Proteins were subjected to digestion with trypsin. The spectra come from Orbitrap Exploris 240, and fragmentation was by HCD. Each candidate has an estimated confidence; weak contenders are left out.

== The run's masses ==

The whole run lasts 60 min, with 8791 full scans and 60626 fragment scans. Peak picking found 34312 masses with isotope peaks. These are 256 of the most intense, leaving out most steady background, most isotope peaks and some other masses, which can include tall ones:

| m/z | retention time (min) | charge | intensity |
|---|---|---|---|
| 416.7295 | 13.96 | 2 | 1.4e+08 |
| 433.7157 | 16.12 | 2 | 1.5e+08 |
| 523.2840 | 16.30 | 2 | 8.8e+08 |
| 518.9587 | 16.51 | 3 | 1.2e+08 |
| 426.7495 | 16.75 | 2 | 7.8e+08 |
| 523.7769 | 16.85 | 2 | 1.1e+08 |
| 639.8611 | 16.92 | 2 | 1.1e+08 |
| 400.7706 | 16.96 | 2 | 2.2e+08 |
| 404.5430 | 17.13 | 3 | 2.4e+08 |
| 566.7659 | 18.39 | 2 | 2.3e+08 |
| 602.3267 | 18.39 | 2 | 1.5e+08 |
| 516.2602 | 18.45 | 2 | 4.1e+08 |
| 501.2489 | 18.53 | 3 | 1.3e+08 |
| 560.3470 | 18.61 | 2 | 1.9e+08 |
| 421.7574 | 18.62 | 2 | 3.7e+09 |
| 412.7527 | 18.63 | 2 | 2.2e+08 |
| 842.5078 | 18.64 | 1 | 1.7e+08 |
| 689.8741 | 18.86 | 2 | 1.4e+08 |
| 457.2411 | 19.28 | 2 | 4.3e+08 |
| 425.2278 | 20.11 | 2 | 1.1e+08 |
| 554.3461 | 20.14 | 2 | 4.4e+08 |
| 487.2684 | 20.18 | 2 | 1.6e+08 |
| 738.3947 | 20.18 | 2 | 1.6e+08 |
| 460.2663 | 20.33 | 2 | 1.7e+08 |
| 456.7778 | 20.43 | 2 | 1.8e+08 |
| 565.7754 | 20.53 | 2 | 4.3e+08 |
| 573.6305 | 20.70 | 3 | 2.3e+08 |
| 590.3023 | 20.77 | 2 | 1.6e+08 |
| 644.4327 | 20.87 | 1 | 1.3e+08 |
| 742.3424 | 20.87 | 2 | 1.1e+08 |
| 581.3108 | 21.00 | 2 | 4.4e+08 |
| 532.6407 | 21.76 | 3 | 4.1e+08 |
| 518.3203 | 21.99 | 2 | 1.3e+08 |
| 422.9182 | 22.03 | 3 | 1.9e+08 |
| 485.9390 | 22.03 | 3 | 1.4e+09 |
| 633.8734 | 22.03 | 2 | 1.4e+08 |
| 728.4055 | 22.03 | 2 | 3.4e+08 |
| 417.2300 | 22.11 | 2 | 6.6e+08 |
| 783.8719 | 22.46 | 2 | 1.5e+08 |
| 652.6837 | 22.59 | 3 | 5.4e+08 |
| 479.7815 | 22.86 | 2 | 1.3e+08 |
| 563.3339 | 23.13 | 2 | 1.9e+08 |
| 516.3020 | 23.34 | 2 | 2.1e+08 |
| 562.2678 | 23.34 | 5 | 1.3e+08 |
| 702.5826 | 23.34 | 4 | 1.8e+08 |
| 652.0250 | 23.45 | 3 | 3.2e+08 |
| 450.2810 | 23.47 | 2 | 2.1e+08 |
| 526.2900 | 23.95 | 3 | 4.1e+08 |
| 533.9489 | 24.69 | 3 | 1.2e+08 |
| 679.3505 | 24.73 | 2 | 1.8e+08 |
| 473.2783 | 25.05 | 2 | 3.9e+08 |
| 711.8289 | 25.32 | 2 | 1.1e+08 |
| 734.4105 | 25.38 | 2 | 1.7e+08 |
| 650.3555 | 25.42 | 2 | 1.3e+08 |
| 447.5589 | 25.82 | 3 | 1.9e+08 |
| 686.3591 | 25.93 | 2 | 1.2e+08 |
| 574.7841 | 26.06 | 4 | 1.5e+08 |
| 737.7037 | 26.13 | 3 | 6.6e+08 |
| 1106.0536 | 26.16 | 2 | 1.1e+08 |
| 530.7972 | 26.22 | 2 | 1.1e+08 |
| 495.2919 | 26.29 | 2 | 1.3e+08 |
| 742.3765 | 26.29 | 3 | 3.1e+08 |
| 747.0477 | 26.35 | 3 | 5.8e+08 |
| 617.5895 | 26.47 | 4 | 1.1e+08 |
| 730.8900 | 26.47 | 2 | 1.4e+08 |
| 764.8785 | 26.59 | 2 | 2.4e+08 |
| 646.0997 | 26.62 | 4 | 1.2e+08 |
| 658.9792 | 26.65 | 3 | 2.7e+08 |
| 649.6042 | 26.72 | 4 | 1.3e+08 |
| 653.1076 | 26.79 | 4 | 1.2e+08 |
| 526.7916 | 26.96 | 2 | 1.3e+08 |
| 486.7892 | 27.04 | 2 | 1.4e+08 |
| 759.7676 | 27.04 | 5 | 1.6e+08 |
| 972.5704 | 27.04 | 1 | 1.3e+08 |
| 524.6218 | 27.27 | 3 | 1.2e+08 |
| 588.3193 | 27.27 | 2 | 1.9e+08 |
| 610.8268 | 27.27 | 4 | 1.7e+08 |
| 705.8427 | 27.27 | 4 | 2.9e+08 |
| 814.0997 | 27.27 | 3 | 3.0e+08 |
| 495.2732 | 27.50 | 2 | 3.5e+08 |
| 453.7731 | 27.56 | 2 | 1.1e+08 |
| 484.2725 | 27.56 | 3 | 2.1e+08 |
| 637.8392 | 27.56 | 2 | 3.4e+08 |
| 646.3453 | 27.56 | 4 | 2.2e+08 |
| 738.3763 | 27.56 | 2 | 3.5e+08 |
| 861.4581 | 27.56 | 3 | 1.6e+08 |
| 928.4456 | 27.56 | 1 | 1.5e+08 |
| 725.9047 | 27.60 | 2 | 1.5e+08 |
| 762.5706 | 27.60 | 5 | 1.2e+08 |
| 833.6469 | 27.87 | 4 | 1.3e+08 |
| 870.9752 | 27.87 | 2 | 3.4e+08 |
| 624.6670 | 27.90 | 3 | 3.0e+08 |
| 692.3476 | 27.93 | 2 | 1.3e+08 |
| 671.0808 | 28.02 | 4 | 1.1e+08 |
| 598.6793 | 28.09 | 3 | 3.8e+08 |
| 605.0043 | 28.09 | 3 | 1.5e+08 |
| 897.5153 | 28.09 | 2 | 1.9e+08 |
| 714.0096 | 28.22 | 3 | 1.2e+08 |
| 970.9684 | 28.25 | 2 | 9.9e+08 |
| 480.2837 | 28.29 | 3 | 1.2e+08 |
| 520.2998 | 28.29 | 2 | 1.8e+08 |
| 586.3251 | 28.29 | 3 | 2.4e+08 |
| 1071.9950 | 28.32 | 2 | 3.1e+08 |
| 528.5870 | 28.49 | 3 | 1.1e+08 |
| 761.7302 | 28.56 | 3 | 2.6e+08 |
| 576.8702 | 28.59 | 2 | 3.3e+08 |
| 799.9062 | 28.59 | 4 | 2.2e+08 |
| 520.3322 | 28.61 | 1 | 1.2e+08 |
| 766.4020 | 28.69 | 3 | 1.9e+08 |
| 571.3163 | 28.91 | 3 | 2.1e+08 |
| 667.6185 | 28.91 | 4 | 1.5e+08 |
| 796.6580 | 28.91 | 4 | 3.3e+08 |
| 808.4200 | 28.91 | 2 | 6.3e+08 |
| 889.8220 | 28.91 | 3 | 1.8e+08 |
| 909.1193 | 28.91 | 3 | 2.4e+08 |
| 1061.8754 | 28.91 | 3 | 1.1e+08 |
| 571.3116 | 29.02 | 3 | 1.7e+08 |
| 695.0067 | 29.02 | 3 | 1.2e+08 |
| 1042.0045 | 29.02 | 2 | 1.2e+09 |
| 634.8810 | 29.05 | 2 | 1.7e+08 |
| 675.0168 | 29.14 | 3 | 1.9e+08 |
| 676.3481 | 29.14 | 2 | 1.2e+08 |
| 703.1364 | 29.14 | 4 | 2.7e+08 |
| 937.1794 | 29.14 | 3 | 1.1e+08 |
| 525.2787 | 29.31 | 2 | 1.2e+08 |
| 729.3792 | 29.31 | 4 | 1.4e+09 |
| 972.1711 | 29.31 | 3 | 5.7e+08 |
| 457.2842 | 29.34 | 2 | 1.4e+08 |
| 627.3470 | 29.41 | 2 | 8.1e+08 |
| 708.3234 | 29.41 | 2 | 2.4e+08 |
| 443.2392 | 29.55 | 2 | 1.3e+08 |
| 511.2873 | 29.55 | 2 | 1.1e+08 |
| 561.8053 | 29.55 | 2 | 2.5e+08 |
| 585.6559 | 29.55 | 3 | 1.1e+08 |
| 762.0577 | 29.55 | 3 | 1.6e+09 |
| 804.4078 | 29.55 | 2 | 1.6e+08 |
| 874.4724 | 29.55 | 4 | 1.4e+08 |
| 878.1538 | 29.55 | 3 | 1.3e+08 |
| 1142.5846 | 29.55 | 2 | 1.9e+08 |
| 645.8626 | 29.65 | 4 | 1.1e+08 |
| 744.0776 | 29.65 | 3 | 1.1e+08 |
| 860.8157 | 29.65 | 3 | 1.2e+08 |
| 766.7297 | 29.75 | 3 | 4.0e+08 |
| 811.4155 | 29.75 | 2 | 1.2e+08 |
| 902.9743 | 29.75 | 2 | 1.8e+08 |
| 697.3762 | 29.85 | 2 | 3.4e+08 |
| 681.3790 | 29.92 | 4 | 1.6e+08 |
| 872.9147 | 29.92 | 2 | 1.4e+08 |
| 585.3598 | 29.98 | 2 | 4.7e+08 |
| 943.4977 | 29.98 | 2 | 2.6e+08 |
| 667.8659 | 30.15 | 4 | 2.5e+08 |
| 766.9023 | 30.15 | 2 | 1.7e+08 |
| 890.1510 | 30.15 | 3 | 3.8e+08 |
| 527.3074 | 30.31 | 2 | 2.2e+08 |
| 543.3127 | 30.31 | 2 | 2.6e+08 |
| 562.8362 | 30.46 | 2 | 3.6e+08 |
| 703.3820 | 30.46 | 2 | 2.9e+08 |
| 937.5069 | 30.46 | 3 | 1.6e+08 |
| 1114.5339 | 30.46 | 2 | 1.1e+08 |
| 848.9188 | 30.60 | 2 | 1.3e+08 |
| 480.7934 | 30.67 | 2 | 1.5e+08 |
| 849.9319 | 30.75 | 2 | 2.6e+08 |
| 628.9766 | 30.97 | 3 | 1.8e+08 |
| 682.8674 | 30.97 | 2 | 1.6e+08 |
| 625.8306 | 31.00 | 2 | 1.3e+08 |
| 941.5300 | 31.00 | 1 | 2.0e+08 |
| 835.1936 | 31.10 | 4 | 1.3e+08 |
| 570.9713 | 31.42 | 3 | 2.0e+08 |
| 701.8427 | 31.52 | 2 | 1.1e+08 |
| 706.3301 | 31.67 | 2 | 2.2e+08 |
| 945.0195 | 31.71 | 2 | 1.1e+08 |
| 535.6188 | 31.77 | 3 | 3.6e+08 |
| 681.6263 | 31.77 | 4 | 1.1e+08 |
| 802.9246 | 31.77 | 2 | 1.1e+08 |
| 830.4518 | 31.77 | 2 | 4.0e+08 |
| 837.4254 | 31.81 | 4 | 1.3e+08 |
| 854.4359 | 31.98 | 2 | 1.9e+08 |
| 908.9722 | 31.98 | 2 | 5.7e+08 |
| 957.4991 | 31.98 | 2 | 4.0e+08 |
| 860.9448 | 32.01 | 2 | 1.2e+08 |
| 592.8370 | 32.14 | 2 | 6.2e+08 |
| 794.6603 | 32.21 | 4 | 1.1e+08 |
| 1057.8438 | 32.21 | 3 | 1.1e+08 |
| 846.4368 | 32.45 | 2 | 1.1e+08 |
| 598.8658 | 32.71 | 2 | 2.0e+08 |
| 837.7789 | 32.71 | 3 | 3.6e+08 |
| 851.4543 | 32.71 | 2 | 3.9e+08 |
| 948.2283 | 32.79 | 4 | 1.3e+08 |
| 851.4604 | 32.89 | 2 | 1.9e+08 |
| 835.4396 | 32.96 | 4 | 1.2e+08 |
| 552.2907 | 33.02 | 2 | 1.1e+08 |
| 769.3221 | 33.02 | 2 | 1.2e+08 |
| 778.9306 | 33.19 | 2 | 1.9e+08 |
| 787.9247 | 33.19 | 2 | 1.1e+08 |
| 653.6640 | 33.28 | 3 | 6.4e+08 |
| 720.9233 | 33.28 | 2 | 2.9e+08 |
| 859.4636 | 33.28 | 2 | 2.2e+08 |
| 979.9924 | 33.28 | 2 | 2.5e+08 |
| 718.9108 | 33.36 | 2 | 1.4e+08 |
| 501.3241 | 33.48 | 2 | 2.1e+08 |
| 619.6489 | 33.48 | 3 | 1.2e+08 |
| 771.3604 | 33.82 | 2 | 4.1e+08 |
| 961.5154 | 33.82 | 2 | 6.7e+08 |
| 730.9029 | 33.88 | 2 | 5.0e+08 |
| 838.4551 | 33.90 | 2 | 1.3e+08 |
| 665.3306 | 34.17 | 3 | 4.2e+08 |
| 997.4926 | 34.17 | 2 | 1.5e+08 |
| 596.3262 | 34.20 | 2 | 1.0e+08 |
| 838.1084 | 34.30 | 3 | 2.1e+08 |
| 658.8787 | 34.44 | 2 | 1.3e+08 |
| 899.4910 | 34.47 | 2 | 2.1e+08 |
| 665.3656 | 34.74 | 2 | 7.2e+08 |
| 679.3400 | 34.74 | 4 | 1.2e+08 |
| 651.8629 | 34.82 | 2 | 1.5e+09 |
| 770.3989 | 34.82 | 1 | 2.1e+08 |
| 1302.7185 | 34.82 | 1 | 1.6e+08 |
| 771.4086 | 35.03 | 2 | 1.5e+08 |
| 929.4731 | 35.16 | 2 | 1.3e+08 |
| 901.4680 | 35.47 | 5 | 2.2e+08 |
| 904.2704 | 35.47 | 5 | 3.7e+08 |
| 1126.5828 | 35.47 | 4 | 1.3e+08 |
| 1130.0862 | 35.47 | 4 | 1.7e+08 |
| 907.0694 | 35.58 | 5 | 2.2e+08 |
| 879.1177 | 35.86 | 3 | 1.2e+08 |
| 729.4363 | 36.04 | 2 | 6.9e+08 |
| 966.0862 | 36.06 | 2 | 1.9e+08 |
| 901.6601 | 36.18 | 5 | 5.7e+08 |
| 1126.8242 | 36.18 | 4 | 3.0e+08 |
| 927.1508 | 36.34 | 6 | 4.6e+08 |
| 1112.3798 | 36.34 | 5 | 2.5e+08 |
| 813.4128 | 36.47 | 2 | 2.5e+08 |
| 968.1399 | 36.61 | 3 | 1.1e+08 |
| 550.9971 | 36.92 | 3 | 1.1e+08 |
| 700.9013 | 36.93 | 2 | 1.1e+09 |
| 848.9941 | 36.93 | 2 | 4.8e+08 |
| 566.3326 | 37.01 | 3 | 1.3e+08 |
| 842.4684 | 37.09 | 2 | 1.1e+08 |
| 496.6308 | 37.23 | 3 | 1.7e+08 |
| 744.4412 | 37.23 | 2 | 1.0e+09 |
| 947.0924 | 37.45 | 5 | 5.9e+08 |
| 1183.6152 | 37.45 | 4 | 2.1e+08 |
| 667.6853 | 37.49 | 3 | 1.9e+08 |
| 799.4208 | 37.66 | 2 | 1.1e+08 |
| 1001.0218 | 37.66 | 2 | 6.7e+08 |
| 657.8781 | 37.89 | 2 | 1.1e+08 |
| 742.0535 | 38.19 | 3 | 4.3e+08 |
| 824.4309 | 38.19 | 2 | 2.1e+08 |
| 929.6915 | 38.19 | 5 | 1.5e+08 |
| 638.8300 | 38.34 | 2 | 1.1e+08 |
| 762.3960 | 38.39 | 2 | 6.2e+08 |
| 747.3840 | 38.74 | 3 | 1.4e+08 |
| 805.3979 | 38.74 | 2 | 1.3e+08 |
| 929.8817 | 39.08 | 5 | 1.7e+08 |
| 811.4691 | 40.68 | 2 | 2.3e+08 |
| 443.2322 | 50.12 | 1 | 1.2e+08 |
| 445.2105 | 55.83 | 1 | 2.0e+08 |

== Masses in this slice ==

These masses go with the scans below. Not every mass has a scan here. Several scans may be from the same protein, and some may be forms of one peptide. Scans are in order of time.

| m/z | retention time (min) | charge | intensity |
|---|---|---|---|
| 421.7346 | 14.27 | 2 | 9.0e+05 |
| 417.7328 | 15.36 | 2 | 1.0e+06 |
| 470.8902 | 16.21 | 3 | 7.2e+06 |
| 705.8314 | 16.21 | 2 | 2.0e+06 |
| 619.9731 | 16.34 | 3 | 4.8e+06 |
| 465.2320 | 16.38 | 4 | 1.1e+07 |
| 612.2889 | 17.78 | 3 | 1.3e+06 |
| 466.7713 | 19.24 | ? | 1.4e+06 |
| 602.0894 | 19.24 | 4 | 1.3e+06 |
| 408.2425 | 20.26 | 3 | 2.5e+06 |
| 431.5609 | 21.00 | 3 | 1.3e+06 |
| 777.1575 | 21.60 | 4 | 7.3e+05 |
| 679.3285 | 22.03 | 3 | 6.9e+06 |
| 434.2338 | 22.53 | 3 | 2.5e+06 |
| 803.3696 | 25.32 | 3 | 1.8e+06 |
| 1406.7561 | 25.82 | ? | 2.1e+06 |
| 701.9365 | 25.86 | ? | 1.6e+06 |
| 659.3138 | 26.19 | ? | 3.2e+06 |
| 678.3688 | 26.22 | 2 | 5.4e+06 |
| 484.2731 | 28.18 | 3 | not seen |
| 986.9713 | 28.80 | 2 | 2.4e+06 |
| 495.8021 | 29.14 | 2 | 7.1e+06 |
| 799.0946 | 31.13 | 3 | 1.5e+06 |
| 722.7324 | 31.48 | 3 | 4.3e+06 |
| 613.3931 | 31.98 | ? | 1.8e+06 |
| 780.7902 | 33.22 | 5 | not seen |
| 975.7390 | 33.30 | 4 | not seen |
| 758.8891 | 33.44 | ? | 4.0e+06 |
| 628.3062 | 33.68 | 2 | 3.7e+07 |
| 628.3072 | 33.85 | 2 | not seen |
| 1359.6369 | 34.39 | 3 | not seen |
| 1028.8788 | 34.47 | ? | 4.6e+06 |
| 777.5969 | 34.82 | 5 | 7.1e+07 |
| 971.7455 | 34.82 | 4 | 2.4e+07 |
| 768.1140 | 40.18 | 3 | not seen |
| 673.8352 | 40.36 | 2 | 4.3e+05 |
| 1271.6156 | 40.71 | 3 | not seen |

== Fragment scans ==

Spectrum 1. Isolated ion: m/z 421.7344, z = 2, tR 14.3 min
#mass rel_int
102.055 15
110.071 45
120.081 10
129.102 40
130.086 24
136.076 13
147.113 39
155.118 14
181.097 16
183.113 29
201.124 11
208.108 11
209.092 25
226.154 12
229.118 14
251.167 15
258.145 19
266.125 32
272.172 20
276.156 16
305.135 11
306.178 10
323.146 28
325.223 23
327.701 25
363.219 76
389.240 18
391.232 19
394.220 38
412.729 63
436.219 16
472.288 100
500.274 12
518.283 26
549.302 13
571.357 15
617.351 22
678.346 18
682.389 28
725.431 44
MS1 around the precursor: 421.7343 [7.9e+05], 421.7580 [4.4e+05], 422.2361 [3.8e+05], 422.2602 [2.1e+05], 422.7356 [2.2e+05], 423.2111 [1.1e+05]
Shortlist:
- QPVEIEK | 0.99
Matched peaks:
412.729 precursor-H2O++
129.102 y1-H2O
147.113 y1
518.283 y4
209.092 b2-NH3
130.086 y1-NH3
617.351 y5
258.145 y2-H2O
678.346 b6-H2O
389.240 y3
436.219 b4-H2O
276.156 y2
102.055 Imm-E
549.302 b5-H2O
500.274 y4-H2O
208.108 b2-H2O

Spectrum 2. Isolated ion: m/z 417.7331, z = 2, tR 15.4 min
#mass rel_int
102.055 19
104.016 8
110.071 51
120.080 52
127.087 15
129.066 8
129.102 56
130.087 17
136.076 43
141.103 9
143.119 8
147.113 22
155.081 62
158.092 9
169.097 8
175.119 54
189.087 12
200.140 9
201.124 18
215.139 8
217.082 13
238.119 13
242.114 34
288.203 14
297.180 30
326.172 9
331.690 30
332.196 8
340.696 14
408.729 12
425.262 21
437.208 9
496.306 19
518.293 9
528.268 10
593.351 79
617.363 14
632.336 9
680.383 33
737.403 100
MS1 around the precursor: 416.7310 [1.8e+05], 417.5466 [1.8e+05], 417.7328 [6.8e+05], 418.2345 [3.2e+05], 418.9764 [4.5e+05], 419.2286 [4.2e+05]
Shortlist:
- PGSPAHLR | 0.99
Matched peaks:
737.403 y7
593.351 y5
155.081 b2
175.119 y1
110.071 Imm-H
242.114 b3
680.383 y6
297.180 y5++
331.690 y6-H2O++
425.262 y3
127.087 a2
340.696 y6++
288.203 y2
408.729 precursor-H2O++
141.103 int. PA-CO
158.092 y1-NH3
169.097 int. PA

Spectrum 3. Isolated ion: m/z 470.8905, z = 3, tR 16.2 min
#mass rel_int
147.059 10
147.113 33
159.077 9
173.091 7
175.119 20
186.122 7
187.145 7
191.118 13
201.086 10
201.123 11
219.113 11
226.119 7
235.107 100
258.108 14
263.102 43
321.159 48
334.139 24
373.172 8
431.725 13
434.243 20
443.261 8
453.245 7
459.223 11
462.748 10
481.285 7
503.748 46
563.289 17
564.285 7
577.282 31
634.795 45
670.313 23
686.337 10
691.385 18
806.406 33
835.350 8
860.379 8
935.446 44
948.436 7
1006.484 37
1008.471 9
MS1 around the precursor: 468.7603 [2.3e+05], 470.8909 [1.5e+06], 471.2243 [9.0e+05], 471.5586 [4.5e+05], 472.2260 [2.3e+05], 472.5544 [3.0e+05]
Shortlist:
- AADFAEDKEIC[Propionamide]K | 0.99
Matched peaks:
235.107 int. DF-CO
321.159 y2
503.748 y8++
634.795 y10++
935.446 y7
263.102 int. DF
1006.484 y8
147.113 y1
806.406 y6
577.282 y9++
334.139 int. ADF
670.313 y11++
434.243 y3
691.385 y5
563.289 y4
258.108 b3
191.118 int. FA-CO
459.223 y7-H2O++
219.113 int. FA
201.086 int. AE
373.172 int. EDK
173.091 int. AE-CO

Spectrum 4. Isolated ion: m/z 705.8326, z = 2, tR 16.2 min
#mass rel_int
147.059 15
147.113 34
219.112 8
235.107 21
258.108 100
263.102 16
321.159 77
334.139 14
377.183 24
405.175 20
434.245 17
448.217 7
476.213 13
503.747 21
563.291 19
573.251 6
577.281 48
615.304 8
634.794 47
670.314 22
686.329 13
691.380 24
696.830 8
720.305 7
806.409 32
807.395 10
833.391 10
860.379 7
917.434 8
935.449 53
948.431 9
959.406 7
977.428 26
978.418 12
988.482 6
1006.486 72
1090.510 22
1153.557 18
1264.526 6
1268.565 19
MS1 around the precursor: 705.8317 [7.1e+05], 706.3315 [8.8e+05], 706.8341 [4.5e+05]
Same neutral mass as scan 3, at another charge and at about the same time. Recurring here: scan 3's y5, y6, y7, y8, y8++, y9++, y10++ and y11++.
Shortlist:
- AADFAEDKEIC[Propionamide]K | 0.99
Matched peaks:
258.108 b3
321.159 y2
1006.486 y8
935.449 y7
577.281 y9++
634.794 y10++
147.113 y1
806.409 y6
977.428 b9
377.183 a4
691.380 y5
670.314 y11++
1090.510 b10
235.107 int. DF-CO
503.747 y8++
405.175 b4
563.291 y4
1153.557 y9
434.245 y3
263.102 int. DF
334.139 int. ADF
476.213 b5
219.112 int. FA
917.434 y7-H2O
696.830 precursor-H2O++
448.217 a5
959.406 b9-H2O
988.482 y8-H2O

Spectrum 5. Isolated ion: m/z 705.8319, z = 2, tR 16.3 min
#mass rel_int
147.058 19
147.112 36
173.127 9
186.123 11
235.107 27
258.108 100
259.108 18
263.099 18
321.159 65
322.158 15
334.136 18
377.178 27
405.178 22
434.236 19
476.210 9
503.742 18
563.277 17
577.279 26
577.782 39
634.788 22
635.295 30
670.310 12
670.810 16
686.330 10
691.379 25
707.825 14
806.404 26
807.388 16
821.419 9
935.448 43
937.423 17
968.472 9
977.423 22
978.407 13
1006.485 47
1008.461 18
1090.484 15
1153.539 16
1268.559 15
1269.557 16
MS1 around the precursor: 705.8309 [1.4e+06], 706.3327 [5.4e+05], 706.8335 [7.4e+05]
The same neutral mass as scan 3, in a different charge state and at about the same time. Shared peaks include that scan's y5, y6, y7, y8, y8++, y9++, y10++ and y11++.
Shortlist:
- AADFAEDKEIC[Propionamide]K | 0.99
Matched peaks:
258.108 b3
321.159 y2
1006.485 y8
935.448 y7
147.112 y1
635.295 y10++ 13C
235.107 int. DF-CO
377.178 a4
806.404 y6
577.279 y9++
691.379 y5
634.788 y10++
977.423 b9
405.178 b4
434.236 y3
503.742 y8++
334.136 int. ADF
263.099 int. DF
563.277 y4
670.810 y11++ 13C
1153.539 y9
1269.557 y10 13C
1090.484 b10
1268.559 y10
670.310 y11++
476.210 b5

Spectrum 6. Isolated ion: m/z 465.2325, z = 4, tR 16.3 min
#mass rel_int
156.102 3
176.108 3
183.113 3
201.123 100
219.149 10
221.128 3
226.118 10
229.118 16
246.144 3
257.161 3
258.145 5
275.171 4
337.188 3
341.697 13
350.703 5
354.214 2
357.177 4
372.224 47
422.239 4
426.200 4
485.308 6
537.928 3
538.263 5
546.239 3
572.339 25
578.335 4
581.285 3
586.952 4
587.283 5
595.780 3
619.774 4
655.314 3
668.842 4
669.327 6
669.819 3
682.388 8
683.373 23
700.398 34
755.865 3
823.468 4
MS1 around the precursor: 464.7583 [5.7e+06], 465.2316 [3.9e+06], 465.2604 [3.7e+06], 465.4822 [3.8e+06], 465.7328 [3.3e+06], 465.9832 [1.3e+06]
Shortlist:
- VFTC[Propionamide]HVEHQQGVFQK | 0.90
Matched peaks:
219.149 a2
538.263 y13+++ 13C
587.283 y14+++ 13C
258.145 y2-NH3
578.335 y5
422.239 y3
275.171 y2
586.952 y14+++
668.842 y11++
537.928 y13+++
755.865 y12++
257.161 y2-H2O
Apparently also in the isolation window: DIQSLPQK (2+), giving b2 229.118, b3 357.177, y3 372.224, y4 485.308, y5 572.339, y6 700.398

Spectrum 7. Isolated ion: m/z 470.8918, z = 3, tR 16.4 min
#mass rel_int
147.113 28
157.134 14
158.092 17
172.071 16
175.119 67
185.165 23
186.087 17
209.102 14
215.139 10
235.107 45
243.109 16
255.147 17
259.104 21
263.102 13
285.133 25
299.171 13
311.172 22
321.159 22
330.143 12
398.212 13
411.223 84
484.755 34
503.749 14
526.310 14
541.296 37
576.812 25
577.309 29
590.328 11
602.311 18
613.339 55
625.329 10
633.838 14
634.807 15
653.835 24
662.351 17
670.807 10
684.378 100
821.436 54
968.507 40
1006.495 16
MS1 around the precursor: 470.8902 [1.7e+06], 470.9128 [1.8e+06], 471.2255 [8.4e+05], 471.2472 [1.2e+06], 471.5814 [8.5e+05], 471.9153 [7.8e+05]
Same neutral mass as scan 4, at another charge and at about the same time. Recurring here: that scan's y1, y2, y8, y8++ and y10++.
Shortlist:
- AADFAEDKEIC[Propionamide]K | 0.55
- none of these | 0.45
Matched peaks:
147.113 y1
321.159 y2
1006.495 y8
634.807 y10++
503.749 y8++

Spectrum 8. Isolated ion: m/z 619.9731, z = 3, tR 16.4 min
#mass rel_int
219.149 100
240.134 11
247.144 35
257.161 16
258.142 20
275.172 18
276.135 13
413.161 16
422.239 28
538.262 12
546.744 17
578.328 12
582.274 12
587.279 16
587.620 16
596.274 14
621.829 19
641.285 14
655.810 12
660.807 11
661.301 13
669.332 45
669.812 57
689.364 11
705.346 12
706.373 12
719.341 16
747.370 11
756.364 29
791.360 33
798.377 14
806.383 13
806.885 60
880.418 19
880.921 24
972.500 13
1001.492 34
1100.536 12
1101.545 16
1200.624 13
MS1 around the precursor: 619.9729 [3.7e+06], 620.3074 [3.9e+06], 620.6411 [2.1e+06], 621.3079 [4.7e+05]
The same neutral mass as scan 6, in a different charge state and at about the same time. The peaks in common include that scan's y2, y3 and y5.
Shortlist:
- VFTC[Propionamide]HVEHQQGVFQK | 0.90
Matched peaks:
219.149 a2
247.144 b2
422.239 y3
258.142 y2-NH3
275.172 y2
413.161 int. TC[Propionamide]H
257.161 y2-H2O
641.285 b5-H2O
806.383 y13++
578.328 y5
1100.536 y9
689.364 y6-NH3

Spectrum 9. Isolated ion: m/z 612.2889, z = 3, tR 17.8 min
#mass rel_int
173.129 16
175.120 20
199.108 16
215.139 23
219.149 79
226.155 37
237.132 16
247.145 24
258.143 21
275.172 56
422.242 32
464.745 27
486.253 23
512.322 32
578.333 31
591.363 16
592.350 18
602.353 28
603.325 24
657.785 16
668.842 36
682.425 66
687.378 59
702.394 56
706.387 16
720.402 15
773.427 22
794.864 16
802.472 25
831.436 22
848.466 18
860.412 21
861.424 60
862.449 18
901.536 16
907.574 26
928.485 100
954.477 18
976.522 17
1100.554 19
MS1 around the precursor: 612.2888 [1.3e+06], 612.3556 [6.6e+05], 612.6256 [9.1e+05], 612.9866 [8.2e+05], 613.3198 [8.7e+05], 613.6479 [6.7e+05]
Relative to scan 8, the neutral mass is about 23.05 Da lighter. Shared peaks include that scan's b2, y2, y3, y5 and y9. Moved by the same mass, divided by the ion's charge: scan 8's y13++ to 794.864.
Shortlist:
- VFTC[Trioxidation]HVEHQQGVFQK | 0.85
- none of these | 0.15
Matched peaks:
219.149 a2
275.172 y2
668.842 y11++
422.242 y3
578.333 y5
247.145 b2
486.253 y8++
258.143 y2-NH3
1100.554 y9
954.477 y8-NH3
706.387 y6
657.785 b11++
794.864 y13++

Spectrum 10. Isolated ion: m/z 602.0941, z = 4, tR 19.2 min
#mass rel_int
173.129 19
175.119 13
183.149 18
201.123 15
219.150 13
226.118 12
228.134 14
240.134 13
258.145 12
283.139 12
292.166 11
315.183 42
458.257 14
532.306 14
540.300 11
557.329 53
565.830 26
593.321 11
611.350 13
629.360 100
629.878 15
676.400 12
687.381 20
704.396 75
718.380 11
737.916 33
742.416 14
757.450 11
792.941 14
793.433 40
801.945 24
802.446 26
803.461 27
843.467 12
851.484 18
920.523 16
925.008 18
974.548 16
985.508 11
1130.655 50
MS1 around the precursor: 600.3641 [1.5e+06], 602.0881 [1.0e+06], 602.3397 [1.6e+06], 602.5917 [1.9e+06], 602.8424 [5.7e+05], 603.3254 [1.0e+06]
Shortlist:
- KESLVFVQTDKPIYKPGQTVK | 0.90
Matched peaks:
629.360 y6
704.396 b6
557.329 b5
1130.655 y10
315.183 y6++
793.433 y14-NH3++
737.916 y13++
803.461 b7
565.830 y10++
802.446 precursor+++
801.945 y14++
173.129 int. SL-CO
925.008 y16++
851.484 y15++
974.548 y17++
920.523 y8
629.878 y11++
201.123 int. SL
792.941 y14-H2O++
228.134 int. VQ
532.306 y5
458.257 b4
611.350 y6-H2O
240.134 b2-H2O
258.145 b2
676.400 a6
283.139 int. PGQ
757.450 y7
540.300 b5-NH3
292.166 int. YK

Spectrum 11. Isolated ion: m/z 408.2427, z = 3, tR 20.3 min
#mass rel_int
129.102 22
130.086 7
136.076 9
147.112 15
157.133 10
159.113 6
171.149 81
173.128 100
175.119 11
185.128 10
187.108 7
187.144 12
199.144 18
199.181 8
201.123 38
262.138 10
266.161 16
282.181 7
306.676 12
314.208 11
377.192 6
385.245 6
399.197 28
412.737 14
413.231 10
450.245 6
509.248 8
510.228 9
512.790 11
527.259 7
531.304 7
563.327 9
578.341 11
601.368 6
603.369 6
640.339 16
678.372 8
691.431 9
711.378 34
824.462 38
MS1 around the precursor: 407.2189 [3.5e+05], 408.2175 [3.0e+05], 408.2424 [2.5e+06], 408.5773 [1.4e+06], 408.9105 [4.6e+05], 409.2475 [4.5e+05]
Shortlist:
- VVSILAIQHKD | 0.99
Matched peaks:
173.128 int. SI-CO
171.149 a2
824.462 y7
201.123 int. SI
711.378 y6
399.197 y3
199.144 b2
640.339 y5
266.161 int. HK
412.737 y7++
314.208 int. SIL
512.790 y9++
157.133 int. LA-CO
262.138 y2
185.128 int. LA
510.228 y4-NH3
509.248 y4-H2O
527.259 y4
187.108 int. VS
450.245 int. AIQH
159.113 int. VS-CO
385.245 int. SILA

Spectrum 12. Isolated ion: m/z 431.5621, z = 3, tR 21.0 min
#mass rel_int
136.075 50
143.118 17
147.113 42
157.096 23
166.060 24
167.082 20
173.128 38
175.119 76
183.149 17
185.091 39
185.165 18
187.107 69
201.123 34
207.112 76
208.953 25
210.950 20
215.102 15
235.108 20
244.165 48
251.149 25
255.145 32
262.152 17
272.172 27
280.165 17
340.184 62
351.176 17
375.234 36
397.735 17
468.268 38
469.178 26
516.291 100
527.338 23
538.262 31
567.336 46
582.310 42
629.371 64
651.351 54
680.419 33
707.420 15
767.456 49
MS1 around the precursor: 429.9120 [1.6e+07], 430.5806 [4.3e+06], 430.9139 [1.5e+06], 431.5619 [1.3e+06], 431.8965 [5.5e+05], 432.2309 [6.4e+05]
Shortlist:
- SFAPFNILMPR | 0.25
- [Formyl]-HSSFVNVHLPK | 0.20
- none of these | 0.55
More than one peptide fits the precursor and some of the fragments.
Matched peaks (first sequence):
516.291 y4
175.119 y1
207.112 a2
629.371 y5
255.145 y2-NH3
272.172 y2
235.108 b2

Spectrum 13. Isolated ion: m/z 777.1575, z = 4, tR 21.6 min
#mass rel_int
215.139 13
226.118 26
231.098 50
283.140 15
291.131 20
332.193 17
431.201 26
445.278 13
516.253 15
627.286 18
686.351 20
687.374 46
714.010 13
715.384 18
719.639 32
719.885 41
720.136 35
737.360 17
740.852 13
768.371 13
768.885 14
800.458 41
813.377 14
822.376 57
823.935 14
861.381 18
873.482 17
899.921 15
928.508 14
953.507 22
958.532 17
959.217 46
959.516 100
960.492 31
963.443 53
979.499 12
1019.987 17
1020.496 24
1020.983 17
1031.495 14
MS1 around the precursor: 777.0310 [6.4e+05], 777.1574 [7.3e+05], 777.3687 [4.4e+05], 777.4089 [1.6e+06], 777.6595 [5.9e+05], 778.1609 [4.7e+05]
Shortlist:
- TEPQTHYYAVAVVKKNSNFQLNQLQGK | 0.90
Matched peaks:
231.098 b2
687.374 y6
800.458 y7
627.286 int. PQTHY
332.193 y3
958.532 y17++
873.482 y15++
928.508 y8
445.278 y4

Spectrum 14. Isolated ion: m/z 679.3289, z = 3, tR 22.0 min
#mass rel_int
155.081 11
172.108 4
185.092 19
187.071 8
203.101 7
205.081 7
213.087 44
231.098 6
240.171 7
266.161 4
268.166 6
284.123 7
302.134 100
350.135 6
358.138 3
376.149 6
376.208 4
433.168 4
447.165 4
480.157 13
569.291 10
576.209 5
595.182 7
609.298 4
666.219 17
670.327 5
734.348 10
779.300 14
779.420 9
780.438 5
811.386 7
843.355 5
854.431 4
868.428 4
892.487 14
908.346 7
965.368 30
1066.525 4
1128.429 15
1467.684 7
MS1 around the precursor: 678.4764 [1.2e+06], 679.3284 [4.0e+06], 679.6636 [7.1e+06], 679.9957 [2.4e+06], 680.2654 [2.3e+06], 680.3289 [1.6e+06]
Shortlist:
- HKEDVAVIC[Propionamide]SGQEPGLPDA | 0.90
Matched peaks:
302.134 y3
213.087 int. PD
185.092 int. PD-CO
892.487 b8
155.081 int. PG
569.291 y6
734.348 b13++
187.071 y2-H2O
1467.684 b13
284.123 y3-H2O
811.386 b15++
205.081 y2
268.166 int. PGL
609.298 b5
1066.525 b9
447.165 int. C[Propionamide]SGQ
266.161 b2

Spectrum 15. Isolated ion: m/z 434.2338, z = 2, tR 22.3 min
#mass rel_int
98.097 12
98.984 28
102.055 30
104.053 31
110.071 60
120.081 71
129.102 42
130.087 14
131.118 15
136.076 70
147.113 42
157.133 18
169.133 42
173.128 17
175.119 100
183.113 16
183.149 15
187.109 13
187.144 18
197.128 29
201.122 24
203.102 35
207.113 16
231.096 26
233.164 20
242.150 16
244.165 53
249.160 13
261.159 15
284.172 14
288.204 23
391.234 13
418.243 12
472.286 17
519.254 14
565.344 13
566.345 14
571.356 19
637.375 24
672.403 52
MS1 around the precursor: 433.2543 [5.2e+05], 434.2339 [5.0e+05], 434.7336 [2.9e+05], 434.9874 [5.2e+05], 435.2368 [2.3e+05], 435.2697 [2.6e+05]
Shortlist:
- TEVFFPK | 0.95
Matched peaks:
120.081 Imm-F
244.165 y2
129.102 y1-H2O
147.113 y1
203.102 a2
102.055 Imm-E
231.096 b2
637.375 y5
130.087 y1-NH3
391.234 y3

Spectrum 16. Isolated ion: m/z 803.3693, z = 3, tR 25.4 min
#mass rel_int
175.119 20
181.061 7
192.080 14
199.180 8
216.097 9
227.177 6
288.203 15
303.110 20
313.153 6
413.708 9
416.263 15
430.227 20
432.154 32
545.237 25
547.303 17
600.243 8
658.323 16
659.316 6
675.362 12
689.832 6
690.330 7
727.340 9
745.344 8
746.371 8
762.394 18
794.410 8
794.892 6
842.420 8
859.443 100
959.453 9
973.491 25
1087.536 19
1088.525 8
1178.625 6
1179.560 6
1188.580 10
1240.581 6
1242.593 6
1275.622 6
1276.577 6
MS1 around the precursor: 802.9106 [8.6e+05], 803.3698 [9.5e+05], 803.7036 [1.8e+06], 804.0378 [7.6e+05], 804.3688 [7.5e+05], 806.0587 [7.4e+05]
Shortlist:
- C[Propionamide]QEILSVDC[Propionamide]STNNPSQMQLR | 0.99
Matched peaks:
859.443 y7
432.154 b3
973.491 y8
545.237 b4
430.227 y7++
303.110 b2
175.119 y1
1087.536 y9
762.394 y6
547.303 y4
658.323 b5
288.203 y2
416.263 y3
675.362 y5
1188.580 y10
216.097 int. TN
727.340 b6-H2O
959.453 b8
842.420 y7-NH3
199.180 int. IL-CO
313.153 int. PSQ
1275.622 y11
227.177 int. IL

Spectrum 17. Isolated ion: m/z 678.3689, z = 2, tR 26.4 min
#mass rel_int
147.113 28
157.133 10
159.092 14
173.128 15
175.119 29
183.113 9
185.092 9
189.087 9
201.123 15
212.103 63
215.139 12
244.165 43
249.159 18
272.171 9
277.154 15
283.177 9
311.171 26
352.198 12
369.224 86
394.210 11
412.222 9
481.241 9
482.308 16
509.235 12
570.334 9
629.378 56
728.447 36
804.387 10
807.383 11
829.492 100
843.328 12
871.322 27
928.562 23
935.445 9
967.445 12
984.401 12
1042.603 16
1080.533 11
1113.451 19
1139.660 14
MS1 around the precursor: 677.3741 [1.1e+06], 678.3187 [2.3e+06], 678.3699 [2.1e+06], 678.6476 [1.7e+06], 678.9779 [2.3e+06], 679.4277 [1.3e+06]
Shortlist:
- ESPNVTVFIPPR | 0.99
Matched peaks:
829.492 y7
369.224 y3
212.103 int. PN
629.378 y5
728.447 y6
175.119 y1
311.171 int. PNV
928.562 y8
1042.603 y9
482.308 y4
201.123 int. VT
173.128 int. VT-CO
1139.660 y10
352.198 y3-NH3
509.235 b5-H2O
185.092 int. SP
570.334 y10++
272.171 y2
183.113 int. VT-H2O
189.087 a2
412.222 int. PNVT

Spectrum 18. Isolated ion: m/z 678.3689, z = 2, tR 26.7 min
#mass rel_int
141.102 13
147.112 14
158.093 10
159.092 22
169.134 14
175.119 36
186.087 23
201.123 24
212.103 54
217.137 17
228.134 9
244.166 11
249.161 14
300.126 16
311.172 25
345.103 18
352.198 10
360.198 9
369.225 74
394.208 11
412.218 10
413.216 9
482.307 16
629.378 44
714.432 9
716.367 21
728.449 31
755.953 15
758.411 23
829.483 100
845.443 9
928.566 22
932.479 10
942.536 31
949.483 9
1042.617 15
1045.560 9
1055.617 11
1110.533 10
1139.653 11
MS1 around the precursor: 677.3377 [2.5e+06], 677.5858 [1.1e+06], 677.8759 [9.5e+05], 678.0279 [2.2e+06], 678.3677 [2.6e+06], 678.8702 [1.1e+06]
Same precursor as scan 17 and at about the same time. Shared peaks include that scan's y3, y4, y5, y6, y7, y8, y9 and y10.
Shortlist:
- ESPNVTVFIPPR | 0.99
Matched peaks:
829.483 y7
369.225 y3
212.103 int. PN
629.378 y5
175.119 y1
728.449 y6
311.172 int. PNV
201.123 int. VT
928.566 y8
482.307 y4
1042.617 y9
1139.653 y10
158.093 y1-NH3
412.218 int. PNVT
352.198 y3-NH3

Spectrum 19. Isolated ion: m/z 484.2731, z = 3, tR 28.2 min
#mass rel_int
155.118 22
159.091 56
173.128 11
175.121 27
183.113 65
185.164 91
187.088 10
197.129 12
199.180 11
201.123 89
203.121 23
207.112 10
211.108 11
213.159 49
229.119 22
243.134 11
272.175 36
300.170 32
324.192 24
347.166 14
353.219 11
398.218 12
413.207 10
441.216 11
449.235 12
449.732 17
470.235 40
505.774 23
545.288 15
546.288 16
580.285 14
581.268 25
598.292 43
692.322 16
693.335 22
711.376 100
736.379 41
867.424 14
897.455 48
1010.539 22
Shortlist:
- EVLVLWLQGHEK | 0.99
Matched peaks:
711.376 y6
185.164 int. VL-CO
201.123 a2
159.091 Imm-W
213.159 int. VL
897.455 y7
598.292 y5
470.235 y4
272.175 int. LW-CO
300.170 int. LW
581.268 y5-NH3
324.192 b3-H2O
505.774 y8++
229.119 b2
1010.539 y8
580.285 y5-H2O
449.235 y7++
211.108 b2-H2O
207.112 y3++

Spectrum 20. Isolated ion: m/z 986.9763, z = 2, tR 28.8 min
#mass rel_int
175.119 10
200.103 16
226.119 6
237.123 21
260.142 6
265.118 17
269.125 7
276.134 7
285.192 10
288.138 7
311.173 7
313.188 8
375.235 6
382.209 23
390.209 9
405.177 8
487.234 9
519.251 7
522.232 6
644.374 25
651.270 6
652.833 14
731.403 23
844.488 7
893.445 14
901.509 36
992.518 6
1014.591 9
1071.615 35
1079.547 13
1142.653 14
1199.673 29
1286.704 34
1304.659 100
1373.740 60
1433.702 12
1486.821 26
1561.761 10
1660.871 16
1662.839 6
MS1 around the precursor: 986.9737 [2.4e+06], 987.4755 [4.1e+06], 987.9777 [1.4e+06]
Shortlist:
- TYFGAEPQSVNFLEASGR | 0.99
Matched peaks:
1304.659 y12
237.123 a2
265.118 b2
893.445 y8
652.833 y12++
1079.547 y10
1433.702 y13
1561.761 y15
175.119 y1
390.209 y4
405.177 int. FGAE
276.134 int. FGA
519.251 y5
522.232 b5-H2O
992.518 y9
651.270 b6-H2O
Apparently also in the isolation window: AGALC[Propionamide]LSSGAGLGLSPTASLR (2+), giving b3 200.103, b4 313.188, y3 375.235, b5 487.234, y6 644.374, y7 731.403, y8 844.488, y9 901.509, y10 1014.591, y11 1071.615, y12 1142.653, y13 1199.673, y14 1286.704, y15 1373.740, y16 1486.821, y17 1660.871

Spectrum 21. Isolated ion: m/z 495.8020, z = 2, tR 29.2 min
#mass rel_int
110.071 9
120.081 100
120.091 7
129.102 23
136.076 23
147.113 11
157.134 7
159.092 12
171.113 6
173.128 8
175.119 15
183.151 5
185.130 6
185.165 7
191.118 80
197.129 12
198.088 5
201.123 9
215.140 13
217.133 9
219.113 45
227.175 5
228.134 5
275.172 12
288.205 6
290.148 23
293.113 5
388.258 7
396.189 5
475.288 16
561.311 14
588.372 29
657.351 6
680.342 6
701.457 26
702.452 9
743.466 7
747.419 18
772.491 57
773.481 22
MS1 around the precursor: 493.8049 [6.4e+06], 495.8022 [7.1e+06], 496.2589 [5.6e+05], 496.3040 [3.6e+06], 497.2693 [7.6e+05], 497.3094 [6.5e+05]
Shortlist:
- AFALLSLGAK | 0.99
Matched peaks:
120.081 Imm-F
191.118 a2
772.491 y8
219.113 b2
588.372 y6
701.457 y7
129.102 y1-H2O
290.148 b3
475.288 y5
275.172 y3
147.113 y1
201.123 y2-NH3
388.258 y4
157.134 int. AL-CO
171.113 int. LG
185.130 int. AL
227.175 int. LL

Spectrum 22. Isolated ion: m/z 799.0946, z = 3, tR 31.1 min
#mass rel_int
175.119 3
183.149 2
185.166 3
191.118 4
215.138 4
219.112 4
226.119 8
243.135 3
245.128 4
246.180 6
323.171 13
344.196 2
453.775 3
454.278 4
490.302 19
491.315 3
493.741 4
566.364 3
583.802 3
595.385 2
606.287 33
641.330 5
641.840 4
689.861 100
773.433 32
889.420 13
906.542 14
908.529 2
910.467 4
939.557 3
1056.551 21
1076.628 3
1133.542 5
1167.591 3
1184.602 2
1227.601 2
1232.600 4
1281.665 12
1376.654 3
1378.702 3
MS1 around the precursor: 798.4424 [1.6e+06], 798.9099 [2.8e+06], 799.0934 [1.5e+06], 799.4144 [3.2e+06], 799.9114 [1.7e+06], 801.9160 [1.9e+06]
Shortlist:
- IEGSSSHLVTFSMLPLEIGLHK | 0.90
Matched peaks:
1056.551 b20++
906.542 y8
910.467 b9
215.138 a2
454.278 y4
453.775 y8++
243.135 b2
1376.654 b13
1227.601 b12-H2O

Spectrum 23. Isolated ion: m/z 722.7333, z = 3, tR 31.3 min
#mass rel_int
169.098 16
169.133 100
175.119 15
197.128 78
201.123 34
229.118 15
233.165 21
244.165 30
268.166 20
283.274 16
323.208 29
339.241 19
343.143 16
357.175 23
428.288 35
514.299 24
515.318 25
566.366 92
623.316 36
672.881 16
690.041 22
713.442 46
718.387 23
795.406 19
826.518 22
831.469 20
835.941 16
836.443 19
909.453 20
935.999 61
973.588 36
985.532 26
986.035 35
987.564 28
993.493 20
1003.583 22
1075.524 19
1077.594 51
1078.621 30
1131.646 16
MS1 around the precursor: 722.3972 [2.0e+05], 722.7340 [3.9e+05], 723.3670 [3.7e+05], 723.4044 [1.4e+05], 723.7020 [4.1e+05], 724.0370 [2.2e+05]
Shortlist:
- VPVSLSSDHLQFDLLSPAIK | 0.90
Matched peaks:
169.133 a2
197.128 b2
935.999 y17++
428.288 y4
986.035 y18++ 13C
985.532 y18++
515.318 y5
1003.583 y9
836.443 y15++ 13C
835.941 y15++
1131.646 y10
Apparently also in the isolation window: C[Propionamide]PAPELLGGPSVFLFPPKPK (3+), giving y2 244.165, b3 343.143, y5 566.366, b7 795.406, y7 826.518, b9 909.453, y8 973.588

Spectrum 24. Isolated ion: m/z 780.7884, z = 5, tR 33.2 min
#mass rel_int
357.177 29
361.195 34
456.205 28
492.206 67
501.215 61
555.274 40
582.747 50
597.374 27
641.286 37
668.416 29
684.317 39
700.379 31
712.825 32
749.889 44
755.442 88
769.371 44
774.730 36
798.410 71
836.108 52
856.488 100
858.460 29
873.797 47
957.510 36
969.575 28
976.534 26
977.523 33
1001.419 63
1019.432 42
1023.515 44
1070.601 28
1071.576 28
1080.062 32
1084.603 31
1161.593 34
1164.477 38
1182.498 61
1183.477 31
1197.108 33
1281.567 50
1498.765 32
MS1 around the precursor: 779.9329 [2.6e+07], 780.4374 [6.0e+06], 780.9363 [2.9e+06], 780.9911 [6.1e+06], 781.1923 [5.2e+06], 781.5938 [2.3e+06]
Shortlist:
- APSAEVEM[Oxidation]TSYVLLAYLTAHHTPTSEDLTSATHIVK | 0.90
Matched peaks:
856.488 y8
755.442 y7
798.410 y22+++
1001.419 b10-H2O
1182.498 b11
836.108 y23+++
1281.567 b12
873.797 y24+++
749.889 y14++
1023.515 y19++
1019.432 b10
555.274 b6
684.317 b7
1164.477 b11-H2O
774.730 y21+++
1161.593 y21++
1197.108 y22++
1080.062 y20++
1498.765 y14
1084.603 y10
668.416 y6
969.575 y9
456.205 b5
597.374 y5

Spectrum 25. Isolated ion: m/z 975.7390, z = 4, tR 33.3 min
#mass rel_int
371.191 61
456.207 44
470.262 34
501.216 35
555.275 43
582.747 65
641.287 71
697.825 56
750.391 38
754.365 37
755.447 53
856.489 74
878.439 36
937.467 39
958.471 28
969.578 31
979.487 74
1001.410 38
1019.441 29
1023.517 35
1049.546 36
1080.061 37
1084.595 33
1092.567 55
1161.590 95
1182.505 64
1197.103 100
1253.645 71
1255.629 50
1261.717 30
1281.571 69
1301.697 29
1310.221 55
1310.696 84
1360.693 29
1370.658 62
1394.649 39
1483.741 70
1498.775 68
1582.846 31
Same neutral mass as scan 24, in a different charge state and at about the same time. Shared peaks include scan 24's y8, y9, y10, y14, y19++, y20++, y21++ and y22++.
Shortlist:
- APSAEVEM[Oxidation]TSYVLLAYLTAHHTPTSEDLTSATHIVK | 0.85
- none of these | 0.15
Matched peaks:
1197.103 y22++
1161.590 y21++
856.489 y8
1253.645 y23++
1281.571 b12
1498.775 y14
1182.505 b11
755.447 y7
456.207 b5
555.275 b6
1394.649 b13
937.467 y17++
1001.410 b10-H2O
1080.061 y20++
1023.517 y19++
1084.595 y10
969.578 y9
1019.441 b10
1301.697 y24-NH3++

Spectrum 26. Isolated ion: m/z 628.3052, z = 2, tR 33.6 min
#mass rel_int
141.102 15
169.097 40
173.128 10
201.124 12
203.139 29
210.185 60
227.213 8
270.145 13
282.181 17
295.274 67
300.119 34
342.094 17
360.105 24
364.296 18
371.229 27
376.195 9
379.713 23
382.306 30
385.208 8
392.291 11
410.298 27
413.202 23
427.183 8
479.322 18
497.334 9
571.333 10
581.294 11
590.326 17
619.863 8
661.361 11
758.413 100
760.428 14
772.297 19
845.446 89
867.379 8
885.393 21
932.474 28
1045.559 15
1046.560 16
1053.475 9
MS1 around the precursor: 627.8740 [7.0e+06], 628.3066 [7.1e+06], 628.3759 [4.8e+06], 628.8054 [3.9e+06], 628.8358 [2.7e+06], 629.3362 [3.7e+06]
Shortlist:
- EDDLPSDLPALA | 0.75
- none of these | 0.25
Matched peaks:
203.139 y2
371.229 y4
360.105 b3
885.393 b8
772.297 b7
342.094 b3-H2O
1053.475 b10
867.379 b8-H2O

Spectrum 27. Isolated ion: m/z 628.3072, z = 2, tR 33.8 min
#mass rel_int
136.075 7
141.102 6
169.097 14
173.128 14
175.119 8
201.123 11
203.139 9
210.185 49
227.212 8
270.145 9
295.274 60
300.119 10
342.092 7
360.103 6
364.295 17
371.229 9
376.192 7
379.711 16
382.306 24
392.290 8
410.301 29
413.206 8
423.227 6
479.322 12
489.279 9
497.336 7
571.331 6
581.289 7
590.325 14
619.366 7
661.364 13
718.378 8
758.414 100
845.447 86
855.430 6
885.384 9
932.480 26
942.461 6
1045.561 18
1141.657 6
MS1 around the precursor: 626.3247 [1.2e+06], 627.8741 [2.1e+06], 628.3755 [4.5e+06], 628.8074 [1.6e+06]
Shortlist:
- EDDLPSDLPALA | 0.60
- none of these | 0.40
Matched peaks:
371.229 y4
203.139 y2
885.384 b8
342.092 b3-H2O
360.103 b3

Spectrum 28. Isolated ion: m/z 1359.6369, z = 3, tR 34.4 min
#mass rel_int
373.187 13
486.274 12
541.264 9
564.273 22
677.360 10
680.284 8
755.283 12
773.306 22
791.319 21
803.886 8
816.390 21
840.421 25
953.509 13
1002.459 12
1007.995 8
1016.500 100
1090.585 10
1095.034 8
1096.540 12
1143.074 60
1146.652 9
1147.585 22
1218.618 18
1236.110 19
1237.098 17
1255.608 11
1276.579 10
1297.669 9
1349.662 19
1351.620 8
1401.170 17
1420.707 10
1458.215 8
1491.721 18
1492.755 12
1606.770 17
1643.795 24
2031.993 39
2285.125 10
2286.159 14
Shortlist:
- DTSSGGTGQPQFISQDWPGVPTQVDAAMAGHIYISGSASR | 0.90
Matched peaks:
1016.500 y20++
1143.074 y23++
2031.993 y20
840.421 y8
1643.795 y31++
1147.585 y11
564.273 y6
773.306 b9-H2O
791.319 b9
1236.110 y24++
1349.662 y13
1491.721 y15
1218.618 y12
1606.770 y16
1401.170 y27++
953.509 y9
373.187 int. PQF
486.274 int. PQFI
1420.707 y14
677.360 y7
2285.125 y23
1276.579 b13
541.264 int. PTQVD
1007.995 y20-NH3++
803.886 y16++

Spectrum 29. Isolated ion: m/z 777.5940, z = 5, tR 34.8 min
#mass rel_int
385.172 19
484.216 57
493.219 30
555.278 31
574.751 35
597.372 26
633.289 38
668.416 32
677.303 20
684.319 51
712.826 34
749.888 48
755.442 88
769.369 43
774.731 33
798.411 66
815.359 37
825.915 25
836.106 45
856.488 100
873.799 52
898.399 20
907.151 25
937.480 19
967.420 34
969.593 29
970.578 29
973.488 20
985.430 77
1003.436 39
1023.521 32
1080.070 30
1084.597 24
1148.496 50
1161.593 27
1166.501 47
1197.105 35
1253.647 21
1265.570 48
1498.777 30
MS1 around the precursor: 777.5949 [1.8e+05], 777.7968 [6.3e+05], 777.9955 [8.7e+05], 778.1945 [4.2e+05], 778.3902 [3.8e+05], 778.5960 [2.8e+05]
Relative to scan 24, the neutral mass is about 15.97 Da lighter. Shared peaks include scan 24's y19++, y20++, y21++, y21+++, y22++, y22+++, y23+++ and y24+++. Shifted by that mass: that scan's b11 to 1166.501, b12 to 1265.570.
Shortlist:
- APSAEVEMTSYVLLAYLTAHHTPTSEDLTSATHIVK | 0.98
Matched peaks:
856.488 y8
755.442 y7
985.430 b10-H2O
798.411 y22+++
873.799 y24+++
684.319 b7
1148.496 b11-H2O
749.888 y14++
1265.570 b12
1166.501 b11
836.106 y23+++
1003.436 b10
815.359 b8
1197.105 y22++
774.731 y21+++
1023.521 y19++
668.416 y6
555.278 b6
1498.777 y14
1080.070 y20++
1161.593 y21++
597.372 y5
1084.597 y10
1253.647 y23++
898.399 b9-H2O
937.480 y17++
385.172 int. PSAE

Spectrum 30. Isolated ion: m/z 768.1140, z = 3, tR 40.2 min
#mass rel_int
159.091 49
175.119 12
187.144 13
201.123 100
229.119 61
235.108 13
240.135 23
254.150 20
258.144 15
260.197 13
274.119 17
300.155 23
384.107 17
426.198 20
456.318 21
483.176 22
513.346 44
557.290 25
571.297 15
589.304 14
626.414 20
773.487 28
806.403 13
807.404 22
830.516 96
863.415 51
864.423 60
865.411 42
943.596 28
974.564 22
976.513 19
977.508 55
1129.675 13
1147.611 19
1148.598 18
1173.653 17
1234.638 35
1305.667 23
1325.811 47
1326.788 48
Shortlist:
- GSFTTILEKPVWLGFLGPVIK | 0.90
Matched peaks:
830.516 y8
159.091 Imm-W
1325.811 y12
513.346 y5
943.596 y9
773.487 y7
456.318 y4
254.150 int. GPV
626.414 y6
1173.653 b11
274.119 b3-H2O
589.304 b6-H2O
1129.675 y10
260.197 y2

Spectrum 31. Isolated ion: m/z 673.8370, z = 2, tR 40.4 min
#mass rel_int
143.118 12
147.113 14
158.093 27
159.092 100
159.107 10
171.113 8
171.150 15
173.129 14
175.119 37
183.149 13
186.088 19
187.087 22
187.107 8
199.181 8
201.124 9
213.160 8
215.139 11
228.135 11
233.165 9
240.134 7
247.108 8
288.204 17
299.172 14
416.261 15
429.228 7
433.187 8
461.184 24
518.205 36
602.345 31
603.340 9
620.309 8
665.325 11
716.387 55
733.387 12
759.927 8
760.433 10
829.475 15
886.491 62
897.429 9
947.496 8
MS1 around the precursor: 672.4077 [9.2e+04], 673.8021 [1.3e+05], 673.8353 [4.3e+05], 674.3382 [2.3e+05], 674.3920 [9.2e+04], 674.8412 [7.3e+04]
Shortlist:
- [Gln->pyro-Glu]-QYWGLNWQLR | 0.99
Matched peaks:
159.092 Imm-W
886.491 y7
716.387 y5
175.119 y1
518.205 b4
602.345 y4
158.093 y1-NH3
461.184 b3
288.204 y2
829.475 y6
416.261 y3
143.118 int. GL-CO
665.325 precursor-NH3++
228.135 int. LN
247.108 a2
433.187 a3
171.113 int. GL

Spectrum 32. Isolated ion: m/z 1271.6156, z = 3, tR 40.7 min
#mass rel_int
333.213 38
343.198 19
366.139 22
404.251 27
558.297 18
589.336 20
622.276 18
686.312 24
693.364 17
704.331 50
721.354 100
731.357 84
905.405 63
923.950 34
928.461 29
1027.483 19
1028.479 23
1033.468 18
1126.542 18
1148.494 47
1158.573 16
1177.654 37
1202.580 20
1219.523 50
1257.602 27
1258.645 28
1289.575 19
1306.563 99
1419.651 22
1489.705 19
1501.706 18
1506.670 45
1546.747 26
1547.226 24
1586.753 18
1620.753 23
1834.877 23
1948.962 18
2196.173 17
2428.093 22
Shortlist:
- SGVVTNYPPSEAEGLYTVISQLSLSADQC[Propionamide]PDDASVK with an M+1 precursor | 0.90
Matched peaks:
721.354 b7
1306.563 y12
731.357 y7
905.405 y8
704.331 b7-NH3
1219.523 y11
1148.494 y10
1506.670 y14
333.213 y3
404.251 y4
1834.877 y17
1419.651 y13
1202.580 b12
343.198 b4
1033.468 y9
558.297 b6
1501.706 b15

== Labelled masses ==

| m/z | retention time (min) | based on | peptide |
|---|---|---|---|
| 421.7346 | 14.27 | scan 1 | QPVEIEK |
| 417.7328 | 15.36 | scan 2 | PGSPAHLR |
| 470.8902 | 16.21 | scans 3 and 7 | AADFAEDKEIC[Propionamide]K |
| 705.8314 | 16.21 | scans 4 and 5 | AADFAEDKEIC[Propionamide]K |
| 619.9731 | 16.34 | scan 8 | VFTC[Propionamide]HVEHQQGVFQK |
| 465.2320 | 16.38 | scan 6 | VFTC[Propionamide]HVEHQQGVFQK |
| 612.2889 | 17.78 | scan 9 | VFTC[Trioxidation]HVEHQQGVFQK |
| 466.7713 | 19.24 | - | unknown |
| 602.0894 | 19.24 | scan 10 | KESLVFVQTDKPIYKPGQTVK |
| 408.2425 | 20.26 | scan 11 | VVSILAIQHKD |
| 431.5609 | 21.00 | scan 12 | SFAPFNILMPR (only a guess) |
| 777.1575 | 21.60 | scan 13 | TEPQTHYYAVAVVKKNSNFQLNQLQGK |
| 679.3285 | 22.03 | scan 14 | HKEDVAVIC[Propionamide]SGQEPGLPDA |
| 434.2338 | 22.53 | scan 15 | TEVFFPK |
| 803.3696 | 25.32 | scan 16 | C[Propionamide]QEILSVDC[Propionamide]STNNPSQMQLR |
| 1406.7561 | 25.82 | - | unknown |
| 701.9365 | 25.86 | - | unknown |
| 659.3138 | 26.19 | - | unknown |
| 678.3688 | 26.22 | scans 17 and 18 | ESPNVTVFIPPR |
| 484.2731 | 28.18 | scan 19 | EVLVLWLQGHEK |
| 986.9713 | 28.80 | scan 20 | TYFGAEPQSVNFLEASGR |
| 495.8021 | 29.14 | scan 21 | AFALLSLGAK |
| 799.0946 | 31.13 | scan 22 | IEGSSSHLVTFSMLPLEIGLHK |
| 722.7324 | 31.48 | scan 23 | VPVSLSSDHLQFDLLSPAIK |
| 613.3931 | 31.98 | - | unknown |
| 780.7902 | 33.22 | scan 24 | APSAEVEM[Oxidation]TSYVLLAYLTAHHTPTSEDLTSATHIVK |
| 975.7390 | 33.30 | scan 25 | APSAEVEM[Oxidation]TSYVLLAYLTAHHTPTSEDLTSATHIVK |
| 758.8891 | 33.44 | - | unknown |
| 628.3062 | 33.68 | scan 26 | EDDLPSDLPALA (uncertain) |
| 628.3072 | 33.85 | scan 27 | EDDLPSDLPALA (uncertain) |
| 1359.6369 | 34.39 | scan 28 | DTSSGGTGQPQFISQDWPGVPTQVDAAMAGHIYISGSASR |
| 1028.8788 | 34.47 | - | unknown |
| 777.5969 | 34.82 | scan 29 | APSAEVEMTSYVLLAYLTAHHTPTSEDLTSATHIVK |
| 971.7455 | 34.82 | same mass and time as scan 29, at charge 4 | APSAEVEMTSYVLLAYLTAHHTPTSEDLTSATHIVK |
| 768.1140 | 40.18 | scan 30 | GSFTTILEKPVWLGFLGPVIK |
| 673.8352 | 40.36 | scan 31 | [Gln->pyro-Glu]-QYWGLNWQLR |
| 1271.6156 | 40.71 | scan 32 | SGVVTNYPPSEAEGLYTVISQLSLSADQC[Propionamide]PDDASVK with an M+1 precursor |